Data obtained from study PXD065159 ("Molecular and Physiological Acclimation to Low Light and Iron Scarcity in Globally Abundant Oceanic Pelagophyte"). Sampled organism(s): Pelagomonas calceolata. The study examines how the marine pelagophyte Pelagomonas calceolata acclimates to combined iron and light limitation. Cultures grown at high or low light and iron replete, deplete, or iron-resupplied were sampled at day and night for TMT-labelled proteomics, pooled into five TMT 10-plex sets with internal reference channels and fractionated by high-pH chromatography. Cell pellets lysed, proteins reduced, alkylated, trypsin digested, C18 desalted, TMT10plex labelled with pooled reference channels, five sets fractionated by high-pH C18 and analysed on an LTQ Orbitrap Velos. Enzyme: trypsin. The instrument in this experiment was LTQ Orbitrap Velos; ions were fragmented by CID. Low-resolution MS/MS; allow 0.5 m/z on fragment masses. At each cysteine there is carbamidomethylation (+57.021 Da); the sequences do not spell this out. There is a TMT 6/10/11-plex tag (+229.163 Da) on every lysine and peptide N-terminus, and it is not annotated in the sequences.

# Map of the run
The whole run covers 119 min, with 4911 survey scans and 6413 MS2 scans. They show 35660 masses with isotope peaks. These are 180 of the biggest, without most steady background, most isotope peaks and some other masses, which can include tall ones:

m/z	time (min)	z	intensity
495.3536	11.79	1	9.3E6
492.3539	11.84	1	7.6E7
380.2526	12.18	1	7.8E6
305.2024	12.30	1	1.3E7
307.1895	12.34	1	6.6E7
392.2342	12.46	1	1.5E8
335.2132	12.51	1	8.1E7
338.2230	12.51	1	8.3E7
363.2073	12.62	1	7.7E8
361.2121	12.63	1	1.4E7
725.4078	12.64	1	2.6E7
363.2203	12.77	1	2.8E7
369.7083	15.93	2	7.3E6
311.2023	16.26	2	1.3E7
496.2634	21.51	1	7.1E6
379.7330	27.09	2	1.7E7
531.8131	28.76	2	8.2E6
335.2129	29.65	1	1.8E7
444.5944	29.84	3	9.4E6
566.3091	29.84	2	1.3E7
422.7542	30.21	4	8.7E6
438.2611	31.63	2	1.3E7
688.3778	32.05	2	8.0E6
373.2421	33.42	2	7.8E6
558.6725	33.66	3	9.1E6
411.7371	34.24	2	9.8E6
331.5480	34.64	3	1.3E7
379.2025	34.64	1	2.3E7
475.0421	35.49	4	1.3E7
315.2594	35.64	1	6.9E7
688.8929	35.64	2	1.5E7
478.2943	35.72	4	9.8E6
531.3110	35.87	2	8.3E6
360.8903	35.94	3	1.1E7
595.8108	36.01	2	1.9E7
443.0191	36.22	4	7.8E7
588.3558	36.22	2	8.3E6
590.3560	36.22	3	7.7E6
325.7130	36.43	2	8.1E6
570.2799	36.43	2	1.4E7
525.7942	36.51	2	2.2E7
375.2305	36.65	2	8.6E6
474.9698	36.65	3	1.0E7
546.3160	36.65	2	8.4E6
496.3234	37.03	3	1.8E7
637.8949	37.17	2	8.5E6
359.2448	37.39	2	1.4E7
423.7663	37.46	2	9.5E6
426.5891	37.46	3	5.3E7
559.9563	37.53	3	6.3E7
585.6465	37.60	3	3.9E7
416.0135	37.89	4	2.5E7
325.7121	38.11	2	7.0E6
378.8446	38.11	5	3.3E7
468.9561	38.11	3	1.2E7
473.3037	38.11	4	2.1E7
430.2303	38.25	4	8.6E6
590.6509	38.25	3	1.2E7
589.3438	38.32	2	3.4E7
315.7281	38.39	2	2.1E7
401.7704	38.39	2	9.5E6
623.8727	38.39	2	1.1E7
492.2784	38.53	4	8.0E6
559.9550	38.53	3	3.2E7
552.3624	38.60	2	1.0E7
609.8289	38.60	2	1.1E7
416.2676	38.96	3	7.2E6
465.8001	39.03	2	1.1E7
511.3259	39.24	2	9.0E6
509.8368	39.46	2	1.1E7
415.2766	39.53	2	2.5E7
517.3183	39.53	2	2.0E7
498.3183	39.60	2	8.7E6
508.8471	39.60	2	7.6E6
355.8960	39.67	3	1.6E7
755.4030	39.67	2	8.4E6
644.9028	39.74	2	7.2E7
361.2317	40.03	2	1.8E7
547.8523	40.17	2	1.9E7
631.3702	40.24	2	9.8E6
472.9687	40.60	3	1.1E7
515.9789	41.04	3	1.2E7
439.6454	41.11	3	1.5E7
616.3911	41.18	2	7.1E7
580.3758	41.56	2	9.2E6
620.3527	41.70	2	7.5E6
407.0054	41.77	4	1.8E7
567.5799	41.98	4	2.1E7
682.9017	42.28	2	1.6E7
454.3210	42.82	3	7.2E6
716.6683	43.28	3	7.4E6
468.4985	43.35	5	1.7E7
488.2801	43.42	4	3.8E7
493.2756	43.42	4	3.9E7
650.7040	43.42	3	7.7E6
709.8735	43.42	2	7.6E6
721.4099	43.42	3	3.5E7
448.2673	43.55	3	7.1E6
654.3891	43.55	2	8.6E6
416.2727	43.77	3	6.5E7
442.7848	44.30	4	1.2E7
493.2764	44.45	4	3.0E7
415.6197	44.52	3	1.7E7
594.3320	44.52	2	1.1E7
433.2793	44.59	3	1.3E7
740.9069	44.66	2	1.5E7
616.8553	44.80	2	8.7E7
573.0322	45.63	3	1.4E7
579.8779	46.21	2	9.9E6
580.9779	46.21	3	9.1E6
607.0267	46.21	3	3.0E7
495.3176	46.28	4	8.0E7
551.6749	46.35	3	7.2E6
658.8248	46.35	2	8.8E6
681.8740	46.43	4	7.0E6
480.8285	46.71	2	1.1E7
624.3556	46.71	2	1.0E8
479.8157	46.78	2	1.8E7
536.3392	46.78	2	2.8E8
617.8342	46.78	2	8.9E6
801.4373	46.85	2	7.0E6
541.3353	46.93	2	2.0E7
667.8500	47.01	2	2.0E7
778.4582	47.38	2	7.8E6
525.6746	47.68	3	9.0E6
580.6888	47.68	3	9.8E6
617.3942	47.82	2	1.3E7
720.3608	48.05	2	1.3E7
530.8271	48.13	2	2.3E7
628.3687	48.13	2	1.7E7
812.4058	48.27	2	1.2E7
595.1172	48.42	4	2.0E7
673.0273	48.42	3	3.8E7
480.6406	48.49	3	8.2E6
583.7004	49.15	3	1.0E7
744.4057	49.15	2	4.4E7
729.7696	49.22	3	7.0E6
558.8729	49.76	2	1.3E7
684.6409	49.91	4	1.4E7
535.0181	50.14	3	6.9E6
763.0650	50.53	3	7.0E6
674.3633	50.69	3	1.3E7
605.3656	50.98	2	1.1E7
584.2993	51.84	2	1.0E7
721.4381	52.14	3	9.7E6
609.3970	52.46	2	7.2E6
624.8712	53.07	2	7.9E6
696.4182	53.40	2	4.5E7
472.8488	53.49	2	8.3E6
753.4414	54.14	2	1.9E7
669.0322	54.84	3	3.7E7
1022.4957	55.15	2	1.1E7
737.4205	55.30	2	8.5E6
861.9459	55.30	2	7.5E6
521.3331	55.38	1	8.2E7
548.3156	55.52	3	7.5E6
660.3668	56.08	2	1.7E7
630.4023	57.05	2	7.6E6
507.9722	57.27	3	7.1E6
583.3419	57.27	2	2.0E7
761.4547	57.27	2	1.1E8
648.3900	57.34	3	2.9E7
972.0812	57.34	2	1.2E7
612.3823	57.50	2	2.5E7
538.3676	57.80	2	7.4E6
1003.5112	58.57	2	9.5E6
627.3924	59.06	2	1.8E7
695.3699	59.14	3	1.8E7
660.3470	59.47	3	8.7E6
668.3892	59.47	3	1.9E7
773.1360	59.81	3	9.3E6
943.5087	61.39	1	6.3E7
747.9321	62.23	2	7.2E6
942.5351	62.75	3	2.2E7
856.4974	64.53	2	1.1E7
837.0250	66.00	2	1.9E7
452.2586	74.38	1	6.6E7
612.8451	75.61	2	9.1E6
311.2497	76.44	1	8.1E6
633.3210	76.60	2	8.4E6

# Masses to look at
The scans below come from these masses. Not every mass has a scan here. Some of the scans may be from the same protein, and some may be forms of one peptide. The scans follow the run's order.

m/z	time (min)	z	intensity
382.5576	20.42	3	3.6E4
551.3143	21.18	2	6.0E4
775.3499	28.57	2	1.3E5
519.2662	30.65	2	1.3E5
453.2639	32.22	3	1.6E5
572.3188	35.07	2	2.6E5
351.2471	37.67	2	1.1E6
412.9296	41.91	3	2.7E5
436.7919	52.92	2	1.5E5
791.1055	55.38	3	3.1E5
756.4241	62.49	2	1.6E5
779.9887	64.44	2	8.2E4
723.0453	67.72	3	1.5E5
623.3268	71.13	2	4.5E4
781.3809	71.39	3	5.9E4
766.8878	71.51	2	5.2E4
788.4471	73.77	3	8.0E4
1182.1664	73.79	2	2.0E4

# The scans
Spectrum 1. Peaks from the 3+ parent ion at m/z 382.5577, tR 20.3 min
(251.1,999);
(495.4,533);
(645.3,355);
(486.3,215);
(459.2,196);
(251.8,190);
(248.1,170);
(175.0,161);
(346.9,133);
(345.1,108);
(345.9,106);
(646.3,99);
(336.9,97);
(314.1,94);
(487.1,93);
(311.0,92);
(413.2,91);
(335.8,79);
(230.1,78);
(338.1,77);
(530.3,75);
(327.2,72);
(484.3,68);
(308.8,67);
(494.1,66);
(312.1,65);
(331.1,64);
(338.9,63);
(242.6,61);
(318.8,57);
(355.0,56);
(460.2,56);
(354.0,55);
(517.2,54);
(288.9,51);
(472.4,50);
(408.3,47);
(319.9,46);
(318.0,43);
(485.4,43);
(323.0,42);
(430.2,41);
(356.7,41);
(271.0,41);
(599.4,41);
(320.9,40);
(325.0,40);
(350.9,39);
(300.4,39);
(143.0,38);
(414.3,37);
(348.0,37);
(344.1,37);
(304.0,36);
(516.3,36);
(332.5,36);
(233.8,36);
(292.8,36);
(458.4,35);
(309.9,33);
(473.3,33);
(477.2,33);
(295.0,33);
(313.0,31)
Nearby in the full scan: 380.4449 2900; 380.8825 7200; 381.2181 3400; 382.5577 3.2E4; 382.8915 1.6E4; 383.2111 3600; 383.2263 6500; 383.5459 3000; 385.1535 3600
Possible sequences:
1) TGAADAVRR: 99%
Protein: MATH domain-containing protein (PCAL00307_LOCUS5064, A0A6S8S804)
Peak assignments: 175.0 is y1; 251.1 is y4^2; 314.1 is y2-NH3 or b5-H2O^2; 413.2 is y3-NH3; 430.2 is y3; 459.2 is b3; 460.2 is b3 isotope; 486.3 is b8^2; 530.3 is b4; 645.3 is b5; 646.3 is b5 isotope

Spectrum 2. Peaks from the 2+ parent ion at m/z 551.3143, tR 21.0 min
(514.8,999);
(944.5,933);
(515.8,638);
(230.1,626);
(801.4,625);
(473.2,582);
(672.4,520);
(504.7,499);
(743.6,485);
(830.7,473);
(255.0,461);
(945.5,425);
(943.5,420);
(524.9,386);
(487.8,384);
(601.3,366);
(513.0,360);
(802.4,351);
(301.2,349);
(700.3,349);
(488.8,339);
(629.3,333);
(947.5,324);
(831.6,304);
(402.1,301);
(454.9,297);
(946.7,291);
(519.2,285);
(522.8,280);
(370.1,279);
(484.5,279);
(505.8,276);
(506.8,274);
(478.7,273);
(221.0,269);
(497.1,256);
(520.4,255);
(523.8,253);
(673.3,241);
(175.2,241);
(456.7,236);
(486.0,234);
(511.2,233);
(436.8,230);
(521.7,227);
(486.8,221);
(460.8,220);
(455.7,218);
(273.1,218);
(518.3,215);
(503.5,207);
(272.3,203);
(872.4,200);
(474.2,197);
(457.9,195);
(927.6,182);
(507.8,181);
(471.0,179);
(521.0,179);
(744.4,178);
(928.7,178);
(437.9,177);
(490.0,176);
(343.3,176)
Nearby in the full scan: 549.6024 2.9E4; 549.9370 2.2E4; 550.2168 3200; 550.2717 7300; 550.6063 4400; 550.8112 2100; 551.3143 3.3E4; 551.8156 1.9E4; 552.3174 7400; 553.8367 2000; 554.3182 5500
Possible sequences:
1) ATAAGAASPR: 99%
Protein: Mitochondrial carrier protein (PCAL00307_LOCUS10643, A0A7S3ZVB4)
Peak assignments: 175.2 is y1; 272.3 is y2; 301.2 is b1; 402.1 is b2; 473.2 is b3; 474.2 is b3 isotope; 601.3 is b5; 629.3 is y7; 672.4 is b6; 673.3 is b6 isotope; 700.3 is y8; 801.4 is y9; 802.4 is y9 isotope; 927.6 is b9

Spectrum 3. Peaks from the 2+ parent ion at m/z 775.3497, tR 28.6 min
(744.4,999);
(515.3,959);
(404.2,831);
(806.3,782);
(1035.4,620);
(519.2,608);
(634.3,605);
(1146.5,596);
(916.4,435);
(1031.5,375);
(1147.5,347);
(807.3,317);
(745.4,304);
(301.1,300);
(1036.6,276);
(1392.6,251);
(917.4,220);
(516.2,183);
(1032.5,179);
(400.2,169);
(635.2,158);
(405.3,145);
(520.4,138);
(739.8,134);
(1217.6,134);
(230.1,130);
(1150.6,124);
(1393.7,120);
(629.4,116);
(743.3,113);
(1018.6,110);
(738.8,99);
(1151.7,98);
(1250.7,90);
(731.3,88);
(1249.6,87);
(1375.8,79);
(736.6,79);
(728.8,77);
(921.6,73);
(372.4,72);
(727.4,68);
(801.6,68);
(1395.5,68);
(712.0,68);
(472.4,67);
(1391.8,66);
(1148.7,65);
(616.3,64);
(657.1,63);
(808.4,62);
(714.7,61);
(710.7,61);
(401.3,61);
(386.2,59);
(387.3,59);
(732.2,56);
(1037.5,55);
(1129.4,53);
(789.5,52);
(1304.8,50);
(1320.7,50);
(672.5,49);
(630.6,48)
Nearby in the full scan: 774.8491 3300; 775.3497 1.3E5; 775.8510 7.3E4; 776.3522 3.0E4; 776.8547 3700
Possible sequences:
1) AVDNDGDDDASAR: 99%
Protein: MATH domain-containing protein (PCAL00307_LOCUS5064, A0A6S8S804)
Peak assignments: 301.1 is b1; 372.4 is a2; 386.2 is y4-H2O; 400.2 is b2; 401.3 is b2 isotope; 404.2 is y4; 405.3 is y4 isotope; 515.3 is b3; 516.2 is b3 isotope; 519.2 is y5; 520.4 is y5 isotope; 629.4 is b4; 630.6 is b4 isotope; 634.3 is y6; 635.2 is y6 isotope; 727.4 is b5-NH3; 731.3 is y7-H2O; 744.4 is b5; 745.4 is b5 isotope; 806.3 is y8; 807.3 is y8 isotope; 916.4 is b7; 917.4 is b7 isotope; 1031.5 is b8; 1032.5 is b8 isotope; 1035.4 is y10; 1036.6 is y10 isotope; 1129.4 is b9-NH3; 1146.5 is b9; 1147.5 is b9 isotope; 1150.6 is y11; 1151.7 is y11 isotope; 1217.6 is b10; 1249.6 is y12

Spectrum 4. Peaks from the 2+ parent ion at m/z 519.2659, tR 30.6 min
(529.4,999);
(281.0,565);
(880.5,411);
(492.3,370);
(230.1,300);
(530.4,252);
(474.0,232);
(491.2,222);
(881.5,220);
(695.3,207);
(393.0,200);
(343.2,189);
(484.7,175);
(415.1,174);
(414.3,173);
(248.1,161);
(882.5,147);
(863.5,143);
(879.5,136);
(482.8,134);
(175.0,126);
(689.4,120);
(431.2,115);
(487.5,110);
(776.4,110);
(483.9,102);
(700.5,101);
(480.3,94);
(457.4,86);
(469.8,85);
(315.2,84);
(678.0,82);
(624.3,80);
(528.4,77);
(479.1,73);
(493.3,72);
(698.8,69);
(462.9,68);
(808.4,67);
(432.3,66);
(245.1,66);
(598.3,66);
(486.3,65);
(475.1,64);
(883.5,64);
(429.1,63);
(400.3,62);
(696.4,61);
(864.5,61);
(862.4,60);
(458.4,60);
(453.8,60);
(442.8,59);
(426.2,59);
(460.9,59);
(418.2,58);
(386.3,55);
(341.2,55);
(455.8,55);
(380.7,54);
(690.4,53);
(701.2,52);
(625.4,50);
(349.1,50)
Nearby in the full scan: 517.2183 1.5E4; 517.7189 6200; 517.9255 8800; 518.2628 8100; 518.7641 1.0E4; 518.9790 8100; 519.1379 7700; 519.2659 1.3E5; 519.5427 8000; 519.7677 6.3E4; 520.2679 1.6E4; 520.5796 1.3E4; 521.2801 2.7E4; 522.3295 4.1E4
Possible sequences:
1) LADCSSR: 98%
Protein: DNA topoisomerase 2 (PECAL_1P14800, A0A8J2S5V5)
Peak assignments: 175.0 is y1; 245.1 is y2-NH3; 315.2 is a1; 343.2 is b1; 349.1 is y3; 386.3 is a2; 414.3 is b2; 491.2 is y4-H2O; 529.4 is b3; 530.4 is b3 isotope; 624.3 is y5; 689.4 is b4; 690.4 is b4 isotope; 695.3 is y6; 696.4 is y6 isotope; 776.4 is b5; 863.5 is b6; 864.5 is b6 isotope

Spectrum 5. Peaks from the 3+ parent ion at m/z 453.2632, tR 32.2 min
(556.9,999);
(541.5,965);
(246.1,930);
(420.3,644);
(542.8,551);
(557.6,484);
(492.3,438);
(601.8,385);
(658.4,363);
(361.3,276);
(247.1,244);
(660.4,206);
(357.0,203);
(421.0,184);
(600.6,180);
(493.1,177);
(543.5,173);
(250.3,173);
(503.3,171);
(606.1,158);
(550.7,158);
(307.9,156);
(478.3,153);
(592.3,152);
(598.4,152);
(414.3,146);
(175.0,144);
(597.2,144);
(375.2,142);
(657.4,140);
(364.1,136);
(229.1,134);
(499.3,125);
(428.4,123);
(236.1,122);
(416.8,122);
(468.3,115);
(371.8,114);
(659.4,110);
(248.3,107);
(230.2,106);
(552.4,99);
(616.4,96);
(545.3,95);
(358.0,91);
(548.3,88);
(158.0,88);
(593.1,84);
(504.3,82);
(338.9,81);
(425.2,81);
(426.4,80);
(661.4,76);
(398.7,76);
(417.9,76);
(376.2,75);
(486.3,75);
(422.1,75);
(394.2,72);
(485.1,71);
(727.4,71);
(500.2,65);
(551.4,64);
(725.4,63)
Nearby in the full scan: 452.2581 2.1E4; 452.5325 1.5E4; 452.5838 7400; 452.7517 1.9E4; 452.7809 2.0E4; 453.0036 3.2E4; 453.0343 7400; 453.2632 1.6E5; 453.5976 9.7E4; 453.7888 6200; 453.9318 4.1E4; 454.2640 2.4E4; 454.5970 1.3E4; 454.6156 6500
Possible sequences:
1) RVEQLQEAR: 99%
Protein: Calmodulin (PECAL_4P26370, A0A8J2X0P9)
Peak assignments: 175.0 is y1; 246.1 is y2; 307.9 is b3^2; 371.8 is b4^2; 375.2 is y3; 428.4 is b5^2 or y7-H2O^2; 468.3 is b2-NH3; 486.3 is y4-NH3; 492.3 is b6^2; 503.3 is y4; 556.9 is b7^2; 592.3 is b8^2; 616.4 is y5; 725.4 is b4-NH3; 727.4 is y6-NH3

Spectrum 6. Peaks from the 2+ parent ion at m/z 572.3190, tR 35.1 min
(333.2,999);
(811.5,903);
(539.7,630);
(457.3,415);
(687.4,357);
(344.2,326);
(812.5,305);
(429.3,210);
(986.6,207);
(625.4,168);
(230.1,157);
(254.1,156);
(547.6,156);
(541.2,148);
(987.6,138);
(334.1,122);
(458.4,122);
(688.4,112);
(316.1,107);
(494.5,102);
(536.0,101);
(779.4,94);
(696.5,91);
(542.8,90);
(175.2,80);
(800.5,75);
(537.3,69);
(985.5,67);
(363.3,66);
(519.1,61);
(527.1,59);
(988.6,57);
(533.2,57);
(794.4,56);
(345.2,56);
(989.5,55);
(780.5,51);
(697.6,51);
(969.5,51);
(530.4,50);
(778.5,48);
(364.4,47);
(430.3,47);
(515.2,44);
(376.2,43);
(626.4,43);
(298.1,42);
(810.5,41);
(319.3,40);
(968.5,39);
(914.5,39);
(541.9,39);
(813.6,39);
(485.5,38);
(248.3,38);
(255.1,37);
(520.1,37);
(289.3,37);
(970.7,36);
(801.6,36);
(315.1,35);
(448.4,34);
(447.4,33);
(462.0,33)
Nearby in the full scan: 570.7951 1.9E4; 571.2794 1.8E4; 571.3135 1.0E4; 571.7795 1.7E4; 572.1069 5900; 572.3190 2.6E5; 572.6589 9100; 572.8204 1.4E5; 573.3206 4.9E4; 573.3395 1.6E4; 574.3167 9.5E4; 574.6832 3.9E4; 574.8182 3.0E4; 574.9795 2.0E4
Possible sequences:
1) NLPAADGTR: 99%
Protein: Calmodulin (PECAL_4P26370, A0A8J2X0P9)
Peak assignments: 175.2 is y1; 315.1 is y3-H2O; 316.1 is y3-NH3 or a1; 333.2 is y3; 344.2 is b1 or y7^2; 429.3 is a2; 448.4 is y4; 457.3 is b2; 458.4 is b2 isotope; 537.3 is b3-NH3; 625.4 is b4; 626.4 is b4 isotope; 687.4 is y7; 688.4 is y7 isotope; 696.5 is b5; 697.6 is b5 isotope; 794.4 is b6-NH3; 800.5 is y8; 801.6 is y8 isotope; 811.5 is b6; 812.5 is b6 isotope; 969.5 is b8; 970.7 is b8 isotope

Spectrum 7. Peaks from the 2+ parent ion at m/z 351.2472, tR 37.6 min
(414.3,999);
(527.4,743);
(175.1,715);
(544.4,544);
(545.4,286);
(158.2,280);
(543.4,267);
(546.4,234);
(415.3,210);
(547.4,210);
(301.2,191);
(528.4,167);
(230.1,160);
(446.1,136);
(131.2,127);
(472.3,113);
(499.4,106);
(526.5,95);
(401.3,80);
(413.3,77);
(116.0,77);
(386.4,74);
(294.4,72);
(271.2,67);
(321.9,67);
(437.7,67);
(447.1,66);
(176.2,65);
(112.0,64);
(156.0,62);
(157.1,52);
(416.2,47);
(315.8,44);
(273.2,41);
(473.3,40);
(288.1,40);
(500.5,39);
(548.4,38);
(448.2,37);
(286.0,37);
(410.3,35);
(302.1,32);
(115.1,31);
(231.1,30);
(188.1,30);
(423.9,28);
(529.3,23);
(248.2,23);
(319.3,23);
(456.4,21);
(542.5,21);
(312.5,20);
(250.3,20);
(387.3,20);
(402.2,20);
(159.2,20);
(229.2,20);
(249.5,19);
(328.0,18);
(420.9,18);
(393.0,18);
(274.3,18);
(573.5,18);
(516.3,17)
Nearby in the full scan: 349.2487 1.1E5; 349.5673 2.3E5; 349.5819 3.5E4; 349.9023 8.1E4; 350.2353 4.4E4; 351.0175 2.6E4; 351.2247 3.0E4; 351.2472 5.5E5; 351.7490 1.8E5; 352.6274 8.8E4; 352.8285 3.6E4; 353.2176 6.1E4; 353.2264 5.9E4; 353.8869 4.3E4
Possible sequences: no peptide assigned

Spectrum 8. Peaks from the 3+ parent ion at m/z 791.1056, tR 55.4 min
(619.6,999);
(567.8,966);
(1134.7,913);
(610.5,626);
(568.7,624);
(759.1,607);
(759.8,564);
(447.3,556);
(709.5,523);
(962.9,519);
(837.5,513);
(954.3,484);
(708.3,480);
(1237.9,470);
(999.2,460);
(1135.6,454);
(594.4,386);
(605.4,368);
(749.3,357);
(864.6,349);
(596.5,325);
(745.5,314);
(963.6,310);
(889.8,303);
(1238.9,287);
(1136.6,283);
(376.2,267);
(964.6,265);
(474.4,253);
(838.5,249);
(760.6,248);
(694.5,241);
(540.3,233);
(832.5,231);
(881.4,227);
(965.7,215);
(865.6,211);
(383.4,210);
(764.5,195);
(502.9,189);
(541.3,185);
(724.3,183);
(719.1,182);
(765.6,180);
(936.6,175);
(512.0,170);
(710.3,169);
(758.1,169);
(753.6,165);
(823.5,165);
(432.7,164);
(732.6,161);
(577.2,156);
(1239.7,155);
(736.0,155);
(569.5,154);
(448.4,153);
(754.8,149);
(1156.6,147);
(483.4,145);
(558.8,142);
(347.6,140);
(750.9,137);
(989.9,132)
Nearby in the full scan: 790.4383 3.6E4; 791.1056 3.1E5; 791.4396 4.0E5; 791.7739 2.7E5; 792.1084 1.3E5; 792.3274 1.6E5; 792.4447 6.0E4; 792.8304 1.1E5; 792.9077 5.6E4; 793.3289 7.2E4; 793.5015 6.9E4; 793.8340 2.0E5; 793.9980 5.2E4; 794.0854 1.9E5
Possible sequences:
1) HLVDAVTGGGTPTVENFAK: 99%
Protein: Assimilatory sulfite reductase (ferredoxin) (PCAL00307_LOCUS11907, A0A7S3ZWP3)
Peak assignments: 376.2 is y1; 383.4 is b5^2; 447.3 is y2; 448.4 is y2 isotope; 483.4 is b7^2; 512.0 is b8^2; 540.3 is b9^2; 567.8 is y8^2; 594.4 is y3; 610.5 is b11-H2O^2; 619.6 is b11^2; 694.5 is b4; 708.3 is y4; 759.1 is b14-H2O^2; 823.5 is b15-H2O^2; 832.5 is b15^2; 837.5 is y5; 838.5 is y5 isotope; 864.6 is b6; 865.6 is b6 isotope; 889.8 is b16^2; 936.6 is y6; 962.9 is b17^2; 1134.7 is y8; 1135.6 is y8 isotope

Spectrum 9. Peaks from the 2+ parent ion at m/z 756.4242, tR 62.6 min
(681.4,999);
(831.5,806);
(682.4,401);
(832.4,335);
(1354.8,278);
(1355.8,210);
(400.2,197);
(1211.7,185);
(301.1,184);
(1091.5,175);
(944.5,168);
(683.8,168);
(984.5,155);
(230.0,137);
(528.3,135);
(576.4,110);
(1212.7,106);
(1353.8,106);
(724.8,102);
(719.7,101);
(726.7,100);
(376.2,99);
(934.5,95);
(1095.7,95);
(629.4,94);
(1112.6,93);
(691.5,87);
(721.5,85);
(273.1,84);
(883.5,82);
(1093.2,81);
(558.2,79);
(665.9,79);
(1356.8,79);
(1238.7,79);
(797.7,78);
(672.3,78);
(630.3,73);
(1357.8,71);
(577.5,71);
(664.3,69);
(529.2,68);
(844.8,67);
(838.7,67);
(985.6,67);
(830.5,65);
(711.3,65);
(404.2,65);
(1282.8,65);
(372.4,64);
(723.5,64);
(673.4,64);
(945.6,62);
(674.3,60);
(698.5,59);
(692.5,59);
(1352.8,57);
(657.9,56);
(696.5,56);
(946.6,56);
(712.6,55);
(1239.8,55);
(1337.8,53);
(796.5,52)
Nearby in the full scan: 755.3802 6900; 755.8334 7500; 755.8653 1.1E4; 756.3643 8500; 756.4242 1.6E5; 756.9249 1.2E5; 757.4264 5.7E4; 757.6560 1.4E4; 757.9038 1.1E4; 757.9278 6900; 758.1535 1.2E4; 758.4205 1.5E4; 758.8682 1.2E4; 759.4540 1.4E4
Possible sequences:
1) AVQTSDLFFVR: 99%
Protein: Potassium channel domain-containing protein (PECAL_5P15930, A0A8J2X362)
Peak assignments: 273.1 is a1; 301.1 is b1; 372.4 is a2; 400.2 is b2; 404.2 is y3-NH3; 528.3 is b3; 629.4 is b4; 664.3 is y5-NH3; 681.4 is y5; 682.4 is y5 isotope; 698.5 is b5-H2O; 796.5 is y6; 831.5 is b6; 832.4 is b6 isotope; 883.5 is y7; 944.5 is b7; 945.6 is b7 isotope; 984.5 is y8; 985.6 is y8 isotope; 1091.5 is b8; 1112.6 is y9; 1211.7 is y10; 1212.7 is y10 isotope; 1238.7 is b9; 1239.8 is b9 isotope; 1337.8 is b10

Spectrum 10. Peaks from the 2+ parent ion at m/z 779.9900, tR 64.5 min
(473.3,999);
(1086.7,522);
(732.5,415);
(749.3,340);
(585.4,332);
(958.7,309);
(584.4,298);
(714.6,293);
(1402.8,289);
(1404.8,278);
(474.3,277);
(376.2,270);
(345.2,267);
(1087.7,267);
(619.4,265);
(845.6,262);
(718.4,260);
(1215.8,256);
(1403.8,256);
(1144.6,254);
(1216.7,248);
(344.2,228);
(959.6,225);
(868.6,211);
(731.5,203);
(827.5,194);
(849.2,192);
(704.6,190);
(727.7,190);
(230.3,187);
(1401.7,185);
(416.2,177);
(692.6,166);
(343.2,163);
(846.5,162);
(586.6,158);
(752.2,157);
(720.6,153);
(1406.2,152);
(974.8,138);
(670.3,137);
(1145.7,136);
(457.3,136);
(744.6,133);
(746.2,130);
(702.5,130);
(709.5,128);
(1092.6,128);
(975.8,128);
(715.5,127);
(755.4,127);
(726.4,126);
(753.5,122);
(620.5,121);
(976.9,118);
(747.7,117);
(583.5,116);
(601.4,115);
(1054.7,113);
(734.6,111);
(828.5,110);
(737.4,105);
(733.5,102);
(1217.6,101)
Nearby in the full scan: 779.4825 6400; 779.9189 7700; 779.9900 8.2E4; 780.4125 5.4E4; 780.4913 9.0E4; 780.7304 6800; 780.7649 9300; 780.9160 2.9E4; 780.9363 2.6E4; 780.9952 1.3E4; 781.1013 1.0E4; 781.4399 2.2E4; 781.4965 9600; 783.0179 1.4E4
Possible sequences:
1) NLQFLLQPK: 99%
Protein: Calmodulin (PECAL_4P26370, A0A8J2X0P9)
Peak assignments: 344.2 is b1; 376.2 is y1; 457.3 is b2; 473.3 is y2; 474.3 is y2 isotope; 583.5 is y3-H2O; 584.4 is y3-NH3; 585.4 is b3; 601.4 is y3; 714.6 is y4; 732.5 is b4; 733.5 is b4 isotope; 827.5 is y5 or b5-H2O; 845.6 is b5; 846.5 is b5 isotope; 958.7 is b6; 959.6 is b6 isotope; 974.8 is y6; 1086.7 is b7; 1087.7 is b7 isotope; 1215.8 is y8; 1216.7 is y8 isotope

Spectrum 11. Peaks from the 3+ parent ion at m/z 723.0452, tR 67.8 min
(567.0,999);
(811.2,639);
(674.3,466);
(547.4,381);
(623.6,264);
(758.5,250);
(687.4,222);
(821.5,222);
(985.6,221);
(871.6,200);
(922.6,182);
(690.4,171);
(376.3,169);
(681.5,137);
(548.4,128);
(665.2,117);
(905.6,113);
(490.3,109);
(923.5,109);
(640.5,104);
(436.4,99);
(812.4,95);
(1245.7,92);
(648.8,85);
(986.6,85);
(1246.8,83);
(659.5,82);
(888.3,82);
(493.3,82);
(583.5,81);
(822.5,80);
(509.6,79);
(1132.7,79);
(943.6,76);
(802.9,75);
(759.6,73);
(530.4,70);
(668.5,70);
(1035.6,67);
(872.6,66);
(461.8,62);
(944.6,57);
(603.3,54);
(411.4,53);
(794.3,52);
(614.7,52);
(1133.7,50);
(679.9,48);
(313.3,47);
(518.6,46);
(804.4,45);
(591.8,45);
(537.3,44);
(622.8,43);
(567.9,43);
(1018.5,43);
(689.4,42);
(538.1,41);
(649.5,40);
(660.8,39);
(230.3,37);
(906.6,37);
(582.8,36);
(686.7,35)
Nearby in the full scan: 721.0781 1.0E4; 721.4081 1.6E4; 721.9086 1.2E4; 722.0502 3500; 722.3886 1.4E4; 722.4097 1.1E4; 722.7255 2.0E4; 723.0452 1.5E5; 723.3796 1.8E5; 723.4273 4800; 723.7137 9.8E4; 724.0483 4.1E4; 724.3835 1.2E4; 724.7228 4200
Possible sequences:
1) ADQDVINFLTNCGNK: 99%
Protein: Calmodulin (PECAL_4P26370, A0A8J2X0P9)
Peak assignments: 376.3 is y1; 411.4 is y5^2; 436.4 is b6^2; 461.8 is y6^2; 490.3 is y2; 493.3 is b7^2; 518.6 is y7^2; 530.4 is y3-NH3; 547.4 is y3; 548.4 is y3 isotope; 567.0 is b8^2; 591.8 is y8^2; 623.6 is b9^2; 648.8 is y9^2; 674.3 is b10^2; 689.4 is y4-H2O; 690.4 is y4-NH3; 758.5 is b5; 759.6 is b5 isotope; 804.4 is y5-NH3; 811.2 is b12^2; 821.5 is y5; 822.5 is y5 isotope; 871.6 is b6; 872.6 is b6 isotope; 922.6 is y6; 923.5 is y6 isotope; 985.6 is b7; 986.6 is b7 isotope; 1018.5 is y7-NH3; 1035.6 is y7; 1132.7 is b8; 1133.7 is b8 isotope; 1245.7 is b9; 1246.8 is b9 isotope

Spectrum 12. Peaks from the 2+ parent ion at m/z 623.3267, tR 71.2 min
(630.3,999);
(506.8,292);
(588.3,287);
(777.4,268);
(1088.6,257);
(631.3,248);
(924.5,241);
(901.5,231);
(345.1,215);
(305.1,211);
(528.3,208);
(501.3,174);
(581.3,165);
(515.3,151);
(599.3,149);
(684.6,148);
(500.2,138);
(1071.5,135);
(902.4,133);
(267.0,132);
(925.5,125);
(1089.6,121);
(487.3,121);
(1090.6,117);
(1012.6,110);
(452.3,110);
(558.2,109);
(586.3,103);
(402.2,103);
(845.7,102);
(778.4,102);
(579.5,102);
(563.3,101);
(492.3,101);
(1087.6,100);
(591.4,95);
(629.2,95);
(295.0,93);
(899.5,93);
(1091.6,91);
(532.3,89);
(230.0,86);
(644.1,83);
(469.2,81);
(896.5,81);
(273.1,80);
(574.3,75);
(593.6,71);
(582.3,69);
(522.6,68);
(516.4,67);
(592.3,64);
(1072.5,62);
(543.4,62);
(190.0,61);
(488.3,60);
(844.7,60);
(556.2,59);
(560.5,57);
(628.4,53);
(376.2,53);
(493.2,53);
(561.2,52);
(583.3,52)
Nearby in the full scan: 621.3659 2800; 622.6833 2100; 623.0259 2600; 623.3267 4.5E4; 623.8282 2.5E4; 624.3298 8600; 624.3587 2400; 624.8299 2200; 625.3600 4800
Possible sequences:
1) DGLDFFFR: 99%
Protein: 60S ribosomal export protein NMD3 (PCAL00307_LOCUS11991, A0A7S4E8A5)
Peak assignments: 345.1 is b1; 402.2 is b2; 452.3 is y3-NH3; 469.2 is y3; 487.3 is a3; 515.3 is b3; 516.4 is b3 isotope; 599.3 is y4-NH3; 630.3 is b4; 631.3 is b4 isotope; 777.4 is b5; 778.4 is b5 isotope; 896.5 is a6; 901.5 is y7; 902.4 is y7 isotope; 924.5 is b6; 925.5 is b6 isotope; 1071.5 is b7; 1072.5 is b7 isotope

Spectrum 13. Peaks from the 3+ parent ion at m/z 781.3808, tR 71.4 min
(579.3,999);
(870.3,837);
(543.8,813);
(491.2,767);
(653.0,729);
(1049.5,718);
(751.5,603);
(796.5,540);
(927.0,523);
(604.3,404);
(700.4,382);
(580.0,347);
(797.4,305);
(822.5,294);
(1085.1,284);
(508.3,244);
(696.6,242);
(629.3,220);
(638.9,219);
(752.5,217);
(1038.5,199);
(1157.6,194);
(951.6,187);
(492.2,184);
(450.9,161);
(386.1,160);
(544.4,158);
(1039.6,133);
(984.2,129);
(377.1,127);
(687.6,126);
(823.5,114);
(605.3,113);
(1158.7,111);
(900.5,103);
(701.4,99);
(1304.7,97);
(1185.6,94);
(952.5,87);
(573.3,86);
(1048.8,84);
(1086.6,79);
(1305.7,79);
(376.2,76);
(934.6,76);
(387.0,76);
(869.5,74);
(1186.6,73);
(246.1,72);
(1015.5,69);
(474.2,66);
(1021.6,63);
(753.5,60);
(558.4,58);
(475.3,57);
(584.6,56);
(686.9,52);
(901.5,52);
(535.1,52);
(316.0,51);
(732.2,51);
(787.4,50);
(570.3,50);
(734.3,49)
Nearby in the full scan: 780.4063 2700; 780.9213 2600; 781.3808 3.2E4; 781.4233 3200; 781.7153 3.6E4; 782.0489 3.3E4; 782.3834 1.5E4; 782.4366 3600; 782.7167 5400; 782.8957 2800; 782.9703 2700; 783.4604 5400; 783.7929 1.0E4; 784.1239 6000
Possible sequences:
1) EQAAAAEDAAFSEAFLNMAR: 99%
Protein: Calmodulin (PECAL_4P26370, A0A8J2X0P9)
Peak assignments: 376.2 is y6^2; 377.1 is y3; 450.9 is b7^2; 474.2 is y4-NH3; 491.2 is y4; 492.2 is y4 isotope; 508.3 is b8^2; 543.8 is b9^2; 558.4 is b3; 570.3 is b10-H2O^2; 579.3 is b10^2; 604.3 is y5; 605.3 is y5 isotope; 653.0 is b11^2; 687.6 is b12-H2O^2; 696.6 is b12^2; 700.4 is b5; 701.4 is b5 isotope; 734.3 is y6-NH3; 751.5 is y6; 752.5 is y6 isotope; 787.4 is b14-H2O^2; 796.5 is b14^2; 822.5 is y7; 823.5 is y7 isotope; 870.3 is b15^2; 900.5 is b7; 901.5 is b7 isotope; 951.6 is y8; 952.5 is y8 isotope; 1015.5 is b8; 1021.6 is y9-NH3; 1038.5 is y9; 1039.6 is y9 isotope; 1086.6 is b9; 1157.6 is b10; 1158.7 is b10 isotope; 1185.6 is y10; 1186.6 is y10 isotope; 1304.7 is b11; 1305.7 is b11 isotope

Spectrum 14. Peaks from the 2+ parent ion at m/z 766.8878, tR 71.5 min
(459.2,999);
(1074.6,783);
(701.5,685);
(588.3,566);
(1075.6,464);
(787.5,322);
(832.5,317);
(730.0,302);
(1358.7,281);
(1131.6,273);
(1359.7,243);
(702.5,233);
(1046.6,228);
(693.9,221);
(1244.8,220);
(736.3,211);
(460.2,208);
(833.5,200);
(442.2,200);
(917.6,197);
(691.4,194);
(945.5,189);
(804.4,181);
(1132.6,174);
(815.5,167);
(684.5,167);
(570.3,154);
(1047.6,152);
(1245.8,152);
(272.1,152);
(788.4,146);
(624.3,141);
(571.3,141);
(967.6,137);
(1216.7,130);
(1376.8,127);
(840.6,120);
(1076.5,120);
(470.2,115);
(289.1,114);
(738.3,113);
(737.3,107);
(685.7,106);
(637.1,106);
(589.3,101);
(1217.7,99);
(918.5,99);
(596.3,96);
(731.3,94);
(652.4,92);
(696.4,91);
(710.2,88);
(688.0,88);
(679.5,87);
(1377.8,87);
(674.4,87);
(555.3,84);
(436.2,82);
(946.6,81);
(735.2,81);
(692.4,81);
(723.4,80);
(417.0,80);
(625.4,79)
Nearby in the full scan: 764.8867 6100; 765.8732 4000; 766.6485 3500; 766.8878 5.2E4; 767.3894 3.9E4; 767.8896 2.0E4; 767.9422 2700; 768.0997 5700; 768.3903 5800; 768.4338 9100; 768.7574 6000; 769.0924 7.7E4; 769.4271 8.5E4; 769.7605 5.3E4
Possible sequences: no confident match

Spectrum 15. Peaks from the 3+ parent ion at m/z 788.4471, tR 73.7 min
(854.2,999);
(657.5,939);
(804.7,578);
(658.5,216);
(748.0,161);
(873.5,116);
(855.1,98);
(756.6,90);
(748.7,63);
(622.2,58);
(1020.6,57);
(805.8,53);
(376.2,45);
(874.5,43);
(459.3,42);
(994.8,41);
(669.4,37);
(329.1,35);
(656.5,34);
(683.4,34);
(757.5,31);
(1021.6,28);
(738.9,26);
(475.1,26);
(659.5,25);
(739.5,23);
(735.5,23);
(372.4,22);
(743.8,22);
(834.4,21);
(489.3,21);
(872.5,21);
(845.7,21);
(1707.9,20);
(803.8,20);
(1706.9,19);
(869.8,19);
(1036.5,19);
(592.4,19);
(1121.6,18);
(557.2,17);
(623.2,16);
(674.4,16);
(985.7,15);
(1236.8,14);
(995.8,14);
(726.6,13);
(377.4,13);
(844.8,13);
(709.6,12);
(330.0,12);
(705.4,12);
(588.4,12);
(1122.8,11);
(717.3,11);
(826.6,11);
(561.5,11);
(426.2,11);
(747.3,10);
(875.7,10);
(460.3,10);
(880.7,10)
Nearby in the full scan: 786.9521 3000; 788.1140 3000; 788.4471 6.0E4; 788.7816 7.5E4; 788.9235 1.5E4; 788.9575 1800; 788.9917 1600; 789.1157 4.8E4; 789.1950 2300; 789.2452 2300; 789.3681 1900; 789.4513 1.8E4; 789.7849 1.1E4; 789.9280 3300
Possible sequences:
1) AASPLGFFTDEELVPALK: 99%
Protein: Assimilatory sulfite reductase (ferredoxin) (PCAL00307_LOCUS11907, A0A7S3ZWP3)
Peak assignments: 372.4 is b2; 376.2 is y1; 377.4 is y1 isotope; 459.3 is b3; 460.3 is b3 isotope; 489.3 is y2; 622.2 is y9^2; 657.5 is y4; 658.5 is y4 isotope; 669.4 is b5; 683.4 is b11^2; 738.9 is b12-H2O^2; 748.0 is b12^2; 756.6 is y5; 757.5 is y5 isotope; 804.7 is b13^2; 854.2 is b14^2; 873.5 is b7; 874.5 is b7 isotope; 994.8 is b17^2; 1020.6 is b8; 1021.6 is b8 isotope; 1121.6 is b9; 1122.8 is b9 isotope; 1706.9 is b14; 1707.9 is b14 isotope

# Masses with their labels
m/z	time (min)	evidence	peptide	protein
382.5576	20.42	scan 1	TGAADAVRR	MATH domain-containing protein (A0A6S8S804)
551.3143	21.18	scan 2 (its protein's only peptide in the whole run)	ATAAGAASPR	Mitochondrial carrier protein (A0A7S3ZVB4) (rests on one peptide)
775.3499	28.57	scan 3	AVDNDGDDDASAR	MATH domain-containing protein (A0A6S8S804)
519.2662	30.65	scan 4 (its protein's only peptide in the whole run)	LADCSSR	DNA topoisomerase 2 (A0A8J2S5V5) (rests on one peptide)
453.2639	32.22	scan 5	RVEQLQEAR	Calmodulin (A0A8J2X0P9)
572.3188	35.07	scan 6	NLPAADGTR	Calmodulin (A0A8J2X0P9)
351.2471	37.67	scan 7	unassigned	-
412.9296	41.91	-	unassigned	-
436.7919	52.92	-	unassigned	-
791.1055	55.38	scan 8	HLVDAVTGGGTPTVENFAK	Assimilatory sulfite reductase (ferredoxin) (A0A7S3ZWP3)
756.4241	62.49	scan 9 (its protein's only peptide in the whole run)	AVQTSDLFFVR	Potassium channel domain-containing protein (A0A8J2X362) (rests on one peptide)
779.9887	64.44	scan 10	NLQFLLQPK	Calmodulin (A0A8J2X0P9)
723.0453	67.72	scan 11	ADQDVINFLTNCGNK	Calmodulin (A0A8J2X0P9)
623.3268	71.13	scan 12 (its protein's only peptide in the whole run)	DGLDFFFR	60S ribosomal export protein NMD3 (A0A7S4E8A5) (rests on one peptide)
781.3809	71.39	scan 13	EQAAAAEDAAFSEAFLNMAR	Calmodulin (A0A8J2X0P9)
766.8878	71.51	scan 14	unassigned	-
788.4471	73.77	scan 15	AASPLGFFTDEELVPALK	Assimilatory sulfite reductase (ferredoxin) (A0A7S3ZWP3)
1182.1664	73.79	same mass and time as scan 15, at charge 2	AASPLGFFTDEELVPALK	Assimilatory sulfite reductase (ferredoxin) (A0A7S3ZWP3)

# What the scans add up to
- Scans 1 and 3: 2 peptides of MATH domain-containing protein (PCAL00307_LOCUS5064, A0A6S8S804). These scans cover residues 165-177 and 516-524 of its 1076 residues.
- Scans 5, 6, 10, 11 and 13: 5 peptides of Calmodulin (PECAL_4P26370, A0A8J2X0P9). These scans cover residues 372-380, 1092-1106, 4874-4882, 6930-6938 and 6942-6961 of its 8594 residues.
- Scans 8 and 15: 2 peptides of Assimilatory sulfite reductase (ferredoxin) (PCAL00307_LOCUS11907, A0A7S3ZWP3). These scans cover residues 248-266 and 358-375 of its 668 residues.